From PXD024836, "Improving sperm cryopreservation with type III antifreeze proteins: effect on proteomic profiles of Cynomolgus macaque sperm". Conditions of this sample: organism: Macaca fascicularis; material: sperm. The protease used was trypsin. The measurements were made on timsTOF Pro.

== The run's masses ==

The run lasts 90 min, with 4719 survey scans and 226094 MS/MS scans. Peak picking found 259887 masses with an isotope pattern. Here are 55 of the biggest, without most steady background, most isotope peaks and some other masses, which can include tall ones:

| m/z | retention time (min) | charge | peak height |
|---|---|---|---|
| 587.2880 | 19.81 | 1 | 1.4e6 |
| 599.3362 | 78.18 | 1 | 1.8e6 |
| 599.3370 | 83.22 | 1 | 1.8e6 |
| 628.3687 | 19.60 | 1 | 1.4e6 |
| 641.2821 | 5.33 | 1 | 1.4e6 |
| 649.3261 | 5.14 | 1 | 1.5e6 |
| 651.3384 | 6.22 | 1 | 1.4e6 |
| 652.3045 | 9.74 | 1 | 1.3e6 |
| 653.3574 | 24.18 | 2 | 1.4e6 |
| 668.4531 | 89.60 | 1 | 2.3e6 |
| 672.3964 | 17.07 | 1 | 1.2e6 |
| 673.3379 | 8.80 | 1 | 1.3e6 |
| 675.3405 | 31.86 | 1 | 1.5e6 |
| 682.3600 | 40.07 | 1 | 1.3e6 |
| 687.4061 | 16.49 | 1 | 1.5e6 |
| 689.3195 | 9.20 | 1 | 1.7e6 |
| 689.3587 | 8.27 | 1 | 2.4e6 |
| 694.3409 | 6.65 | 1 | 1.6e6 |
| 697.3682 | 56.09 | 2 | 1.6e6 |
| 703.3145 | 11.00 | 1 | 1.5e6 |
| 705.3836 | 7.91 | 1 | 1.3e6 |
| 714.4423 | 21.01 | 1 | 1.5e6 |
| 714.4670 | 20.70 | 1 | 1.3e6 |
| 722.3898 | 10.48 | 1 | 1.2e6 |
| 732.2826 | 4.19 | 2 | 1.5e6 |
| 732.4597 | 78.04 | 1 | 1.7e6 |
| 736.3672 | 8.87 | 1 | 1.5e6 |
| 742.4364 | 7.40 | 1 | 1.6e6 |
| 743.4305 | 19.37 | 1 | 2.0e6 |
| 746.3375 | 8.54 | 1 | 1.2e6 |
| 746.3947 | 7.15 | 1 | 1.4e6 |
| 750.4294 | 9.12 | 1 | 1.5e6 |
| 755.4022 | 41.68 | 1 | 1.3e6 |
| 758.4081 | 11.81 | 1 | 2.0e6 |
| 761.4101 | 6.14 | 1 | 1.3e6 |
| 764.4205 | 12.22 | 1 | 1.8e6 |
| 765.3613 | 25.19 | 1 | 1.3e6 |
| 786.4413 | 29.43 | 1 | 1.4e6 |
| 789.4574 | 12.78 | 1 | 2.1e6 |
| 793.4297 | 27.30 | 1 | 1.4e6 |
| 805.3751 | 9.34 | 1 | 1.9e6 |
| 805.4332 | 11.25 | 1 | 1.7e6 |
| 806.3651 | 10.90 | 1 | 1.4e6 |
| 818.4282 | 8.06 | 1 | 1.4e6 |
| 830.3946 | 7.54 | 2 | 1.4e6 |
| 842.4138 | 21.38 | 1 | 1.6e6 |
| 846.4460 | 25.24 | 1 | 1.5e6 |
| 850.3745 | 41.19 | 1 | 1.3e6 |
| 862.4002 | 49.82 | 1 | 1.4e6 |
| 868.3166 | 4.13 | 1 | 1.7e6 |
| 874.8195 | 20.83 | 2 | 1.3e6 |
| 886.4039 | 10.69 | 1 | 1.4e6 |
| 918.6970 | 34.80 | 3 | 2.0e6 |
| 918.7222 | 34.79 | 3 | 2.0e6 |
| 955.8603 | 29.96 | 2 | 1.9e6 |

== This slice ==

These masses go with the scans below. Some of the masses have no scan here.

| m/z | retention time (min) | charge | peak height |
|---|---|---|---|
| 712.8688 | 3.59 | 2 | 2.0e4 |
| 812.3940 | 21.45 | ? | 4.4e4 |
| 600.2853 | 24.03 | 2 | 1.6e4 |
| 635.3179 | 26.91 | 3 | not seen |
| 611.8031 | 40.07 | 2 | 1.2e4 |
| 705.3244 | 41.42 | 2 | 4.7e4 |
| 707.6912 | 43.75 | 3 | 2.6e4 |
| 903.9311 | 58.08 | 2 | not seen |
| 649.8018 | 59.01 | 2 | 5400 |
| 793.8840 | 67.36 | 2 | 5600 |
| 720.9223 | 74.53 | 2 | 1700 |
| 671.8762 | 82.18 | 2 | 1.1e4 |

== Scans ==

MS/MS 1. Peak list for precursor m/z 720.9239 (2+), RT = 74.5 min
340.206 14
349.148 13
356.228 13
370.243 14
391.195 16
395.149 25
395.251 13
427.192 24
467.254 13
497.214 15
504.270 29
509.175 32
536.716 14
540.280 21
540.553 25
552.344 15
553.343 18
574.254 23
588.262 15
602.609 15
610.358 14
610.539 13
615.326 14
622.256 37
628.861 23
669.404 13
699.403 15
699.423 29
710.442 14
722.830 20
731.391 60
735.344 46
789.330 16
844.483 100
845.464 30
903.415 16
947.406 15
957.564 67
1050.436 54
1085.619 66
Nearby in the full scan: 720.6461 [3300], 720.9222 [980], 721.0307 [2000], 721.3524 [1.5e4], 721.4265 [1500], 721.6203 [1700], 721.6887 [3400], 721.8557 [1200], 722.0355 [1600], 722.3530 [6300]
Annotated peaks: 391.195 is y3, 504.270 is y4, 731.391 is y6, 844.483 is y7, 957.564 is y8, 1085.619 is y9, 628.861 is y10^2+, 356.228 is b3, 710.442 is b6, 467.254 is b4-NH3
Suggested sequence: ALK(carb)QILNLLTDR
Chance of being right: 90%

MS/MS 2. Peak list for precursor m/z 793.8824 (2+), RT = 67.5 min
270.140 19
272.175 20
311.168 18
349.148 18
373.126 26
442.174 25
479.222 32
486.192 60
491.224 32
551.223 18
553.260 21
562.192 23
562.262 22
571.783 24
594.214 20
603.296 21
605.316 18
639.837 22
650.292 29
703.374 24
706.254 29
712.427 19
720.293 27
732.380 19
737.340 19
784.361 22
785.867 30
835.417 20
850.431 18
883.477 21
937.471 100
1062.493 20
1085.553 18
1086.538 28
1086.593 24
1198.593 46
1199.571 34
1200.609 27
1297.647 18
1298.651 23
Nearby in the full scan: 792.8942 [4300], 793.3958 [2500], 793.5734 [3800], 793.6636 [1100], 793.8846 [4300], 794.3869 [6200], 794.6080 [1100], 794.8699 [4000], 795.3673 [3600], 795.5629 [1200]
Annotated peaks: 703.374 is y6, 850.431 is y7, 937.471 is y8, 1198.593 is y10, 1297.647 is y11, 650.292 is b6, 486.192 is b5-NH3, 720.293 is b7-NH3, 349.148 is internal NFS, 1298.651 is y11 M+1
Suggested sequence: TGMVNFSFLNTMKP
Chance of being right: 90%

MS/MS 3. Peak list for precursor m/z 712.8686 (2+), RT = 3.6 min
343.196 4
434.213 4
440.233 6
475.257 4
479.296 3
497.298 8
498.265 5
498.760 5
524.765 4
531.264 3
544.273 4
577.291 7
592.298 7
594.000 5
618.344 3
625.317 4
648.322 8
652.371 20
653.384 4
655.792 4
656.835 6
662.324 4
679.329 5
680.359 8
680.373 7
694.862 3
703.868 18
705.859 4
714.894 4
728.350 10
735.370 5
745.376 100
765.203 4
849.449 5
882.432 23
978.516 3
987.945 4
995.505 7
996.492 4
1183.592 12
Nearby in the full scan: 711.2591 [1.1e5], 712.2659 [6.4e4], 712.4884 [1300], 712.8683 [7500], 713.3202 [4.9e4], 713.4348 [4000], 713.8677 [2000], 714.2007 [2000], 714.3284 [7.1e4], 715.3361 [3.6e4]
Annotated peaks: 440.233 is y3, 577.291 is y4, 648.322 is y5, 745.376 is y6, 882.432 is y7, 995.505 is y8, 498.265 is y8^2+, 1183.592 is y10, 592.298 is y10^2+, 343.196 is b3, 680.373 is b6, 728.350 is y6-NH3, 652.371 is a6, 703.868 is prec-H2O^2+, 434.213 is internal PAHQ
Suggested sequence: LQTSLHPAHQHR
Chance of being right: 99%

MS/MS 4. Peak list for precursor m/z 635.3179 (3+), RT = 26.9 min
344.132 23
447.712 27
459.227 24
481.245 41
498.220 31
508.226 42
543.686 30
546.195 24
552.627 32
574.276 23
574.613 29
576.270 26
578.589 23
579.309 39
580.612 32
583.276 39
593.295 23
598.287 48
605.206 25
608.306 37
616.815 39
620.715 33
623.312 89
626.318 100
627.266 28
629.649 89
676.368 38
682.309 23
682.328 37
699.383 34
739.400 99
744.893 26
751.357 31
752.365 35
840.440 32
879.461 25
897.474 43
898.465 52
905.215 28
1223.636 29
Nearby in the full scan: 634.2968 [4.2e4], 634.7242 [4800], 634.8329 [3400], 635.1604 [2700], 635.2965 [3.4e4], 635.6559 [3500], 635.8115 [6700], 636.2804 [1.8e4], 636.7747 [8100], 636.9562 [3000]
Annotated peaks: 626.318 is y5, 739.400 is y6, 840.440 is y7, 897.474 is y8, 682.328 is b5, 447.712 is b7^2+, 583.276 is b10^2+, 608.306 is y5-H2O, 879.461 is y8-H2O, 574.276 is b10-H2O^2+, 752.365 is b13-H2O^2+, 629.649 is prec-NH3^3+
Suggested sequence: ETWHKPDLGTLENVHK
Chance of being right: 85%

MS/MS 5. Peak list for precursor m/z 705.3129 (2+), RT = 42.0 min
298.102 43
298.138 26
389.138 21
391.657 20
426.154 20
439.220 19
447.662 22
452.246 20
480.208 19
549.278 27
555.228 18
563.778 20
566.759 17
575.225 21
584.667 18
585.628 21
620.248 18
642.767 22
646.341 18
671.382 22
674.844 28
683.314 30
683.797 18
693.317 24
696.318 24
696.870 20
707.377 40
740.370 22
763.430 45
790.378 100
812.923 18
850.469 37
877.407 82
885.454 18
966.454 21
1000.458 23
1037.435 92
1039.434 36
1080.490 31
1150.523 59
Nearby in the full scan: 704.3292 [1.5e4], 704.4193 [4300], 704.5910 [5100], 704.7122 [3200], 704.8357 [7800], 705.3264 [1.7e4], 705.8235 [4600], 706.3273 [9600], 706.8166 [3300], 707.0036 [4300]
Annotated peaks: 549.278 is y4, 693.317 is y6, 790.378 is y7, 877.407 is y8, 1037.435 is y9, 1150.523 is y10, 620.248 is b5, 566.759 is y10-H2O^2+, 696.318 is prec-H2O^2+
Suggested sequence: C(cam)VIC(cam)SPGSYNPR
Chance of being right: 90%

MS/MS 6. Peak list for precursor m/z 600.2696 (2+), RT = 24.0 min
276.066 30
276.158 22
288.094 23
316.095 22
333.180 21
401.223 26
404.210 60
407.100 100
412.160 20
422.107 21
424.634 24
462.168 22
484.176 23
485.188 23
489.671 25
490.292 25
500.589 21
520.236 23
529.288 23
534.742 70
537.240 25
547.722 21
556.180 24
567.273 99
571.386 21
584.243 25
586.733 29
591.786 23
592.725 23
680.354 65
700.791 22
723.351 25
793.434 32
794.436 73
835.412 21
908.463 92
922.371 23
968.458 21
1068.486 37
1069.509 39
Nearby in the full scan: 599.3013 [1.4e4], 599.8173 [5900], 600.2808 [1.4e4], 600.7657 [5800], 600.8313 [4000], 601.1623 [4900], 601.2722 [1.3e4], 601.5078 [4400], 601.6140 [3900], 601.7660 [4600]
Annotated peaks: 276.158 is y2, 333.180 is y3, 404.210 is y4, 567.273 is y5, 680.354 is y6, 793.434 is y7, 908.463 is y8, 1068.486 is y9, 534.742 is y9^2+, 407.100 is b3
Suggested sequence: MC(cam)DIIYAGEK
Chance of being right: 99%

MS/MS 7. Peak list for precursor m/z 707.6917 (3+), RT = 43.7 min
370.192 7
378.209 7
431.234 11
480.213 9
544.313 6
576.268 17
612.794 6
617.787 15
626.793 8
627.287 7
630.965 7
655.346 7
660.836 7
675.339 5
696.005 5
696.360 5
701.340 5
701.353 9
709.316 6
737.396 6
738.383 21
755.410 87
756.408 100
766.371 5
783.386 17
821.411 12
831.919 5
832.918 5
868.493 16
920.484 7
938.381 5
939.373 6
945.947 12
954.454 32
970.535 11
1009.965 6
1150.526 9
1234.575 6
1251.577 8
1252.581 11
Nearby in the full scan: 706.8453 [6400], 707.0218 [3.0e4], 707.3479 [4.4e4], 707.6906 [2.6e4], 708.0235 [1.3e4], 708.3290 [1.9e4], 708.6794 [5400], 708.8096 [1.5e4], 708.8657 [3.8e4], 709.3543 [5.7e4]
Annotated peaks: -
Suggested sequence: not identified

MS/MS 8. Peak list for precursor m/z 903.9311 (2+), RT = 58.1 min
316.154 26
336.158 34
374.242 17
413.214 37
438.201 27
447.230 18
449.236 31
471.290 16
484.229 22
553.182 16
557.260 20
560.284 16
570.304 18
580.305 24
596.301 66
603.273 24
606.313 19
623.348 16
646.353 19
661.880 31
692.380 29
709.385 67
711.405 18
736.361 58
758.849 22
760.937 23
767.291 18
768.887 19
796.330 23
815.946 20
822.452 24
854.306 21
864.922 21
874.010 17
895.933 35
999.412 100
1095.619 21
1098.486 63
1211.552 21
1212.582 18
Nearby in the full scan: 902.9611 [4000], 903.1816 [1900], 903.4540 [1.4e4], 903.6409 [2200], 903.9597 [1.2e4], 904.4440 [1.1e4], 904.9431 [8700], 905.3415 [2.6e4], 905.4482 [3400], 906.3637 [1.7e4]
Annotated peaks: 447.230 is y3, 999.412 is y8, 1098.486 is y9, 736.361 is y12^2+, 449.236 is b4, 596.301 is b5, 709.385 is b6, 796.330 is y6-H2O, 374.242 is internal LFL
Suggested sequence: STFLFLVGQDDHNWK
Chance of being right: 90%

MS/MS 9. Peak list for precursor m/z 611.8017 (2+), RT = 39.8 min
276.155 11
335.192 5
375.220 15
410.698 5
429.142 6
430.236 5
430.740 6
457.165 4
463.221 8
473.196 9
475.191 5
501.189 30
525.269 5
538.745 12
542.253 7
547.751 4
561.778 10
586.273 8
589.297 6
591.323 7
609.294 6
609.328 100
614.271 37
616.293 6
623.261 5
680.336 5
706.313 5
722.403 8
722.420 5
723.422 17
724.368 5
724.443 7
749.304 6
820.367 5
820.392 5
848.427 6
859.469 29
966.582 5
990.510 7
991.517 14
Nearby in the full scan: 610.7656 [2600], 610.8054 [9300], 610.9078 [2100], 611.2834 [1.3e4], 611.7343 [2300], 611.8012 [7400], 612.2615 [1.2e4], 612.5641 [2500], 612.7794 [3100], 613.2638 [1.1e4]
Annotated peaks: 276.155 is y2, 375.220 is y3, 609.328 is y5, 722.420 is y6, 859.469 is y7, 430.236 is y7^2+, 990.510 is y8, 501.189 is b4, 614.271 is b5, 538.745 is b9^2+, 591.323 is y5-H2O, 473.196 is a4
Suggested sequence: TMMHIPHVEK
Chance of being right: 99%

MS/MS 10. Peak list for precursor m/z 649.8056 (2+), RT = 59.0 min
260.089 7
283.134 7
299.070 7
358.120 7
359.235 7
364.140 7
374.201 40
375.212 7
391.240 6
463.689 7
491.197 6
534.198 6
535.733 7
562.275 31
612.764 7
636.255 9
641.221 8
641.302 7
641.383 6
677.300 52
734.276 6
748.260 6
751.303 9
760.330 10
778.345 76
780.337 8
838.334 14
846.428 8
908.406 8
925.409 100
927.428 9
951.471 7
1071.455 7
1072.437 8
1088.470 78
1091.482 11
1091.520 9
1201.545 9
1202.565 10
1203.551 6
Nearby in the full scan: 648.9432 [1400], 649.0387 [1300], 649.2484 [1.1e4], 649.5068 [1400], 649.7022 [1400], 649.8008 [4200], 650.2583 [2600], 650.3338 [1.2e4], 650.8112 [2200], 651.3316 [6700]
Annotated peaks: 562.275 is y4, 677.300 is y5, 778.345 is y6, 925.409 is y7, 1088.470 is y8, 1201.545 is y9, 374.201 is b3, 760.330 is y6-H2O, 908.406 is y7-NH3, 1071.455 is y8-NH3, 535.733 is y8-H2O^2+, 641.302 is prec-NH3^2+
Suggested sequence: PLYFTDC(cam)NLR
Chance of being right: 99%

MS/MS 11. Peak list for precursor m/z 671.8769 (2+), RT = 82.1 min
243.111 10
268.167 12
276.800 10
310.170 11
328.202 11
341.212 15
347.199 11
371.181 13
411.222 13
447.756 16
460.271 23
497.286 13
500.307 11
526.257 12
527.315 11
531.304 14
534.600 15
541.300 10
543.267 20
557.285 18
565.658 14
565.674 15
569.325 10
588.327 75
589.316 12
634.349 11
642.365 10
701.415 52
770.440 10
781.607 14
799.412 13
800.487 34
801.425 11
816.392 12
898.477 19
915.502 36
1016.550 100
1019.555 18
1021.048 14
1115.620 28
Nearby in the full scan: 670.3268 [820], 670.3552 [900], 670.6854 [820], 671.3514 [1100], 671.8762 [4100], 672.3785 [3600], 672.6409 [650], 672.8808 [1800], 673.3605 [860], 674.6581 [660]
Annotated peaks: 460.271 is y4, 531.304 is y5, 588.327 is y6, 701.415 is y7, 800.487 is y8, 915.502 is y9, 1016.550 is y10, 1115.620 is y11, 543.267 is b5, 898.477 is y9-NH3, 310.170 is b3-NH3, 411.222 is b4-NH3, 526.257 is b5-NH3, 341.212 is internal VLGA
Suggested sequence: NLVTDVLGALEAK
Chance of being right: 99%

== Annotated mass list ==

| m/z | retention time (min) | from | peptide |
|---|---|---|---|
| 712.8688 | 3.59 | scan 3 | LQTSLHPAHQHR |
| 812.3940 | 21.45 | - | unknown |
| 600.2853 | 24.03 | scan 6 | MC(cam)DIIYAGEK |
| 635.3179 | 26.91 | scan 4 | ETWHKPDLGTLENVHK |
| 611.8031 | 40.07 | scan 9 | TMMHIPHVEK |
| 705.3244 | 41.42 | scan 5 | C(cam)VIC(cam)SPGSYNPR |
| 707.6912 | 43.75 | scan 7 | unknown |
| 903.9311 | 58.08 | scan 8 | STFLFLVGQDDHNWK |
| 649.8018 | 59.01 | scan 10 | PLYFTDC(cam)NLR |
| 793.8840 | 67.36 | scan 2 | TGMVNFSFLNTMKP |
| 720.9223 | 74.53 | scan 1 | ALK(carb)QILNLLTDR |
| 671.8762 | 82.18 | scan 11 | NLVTDVLGALEAK |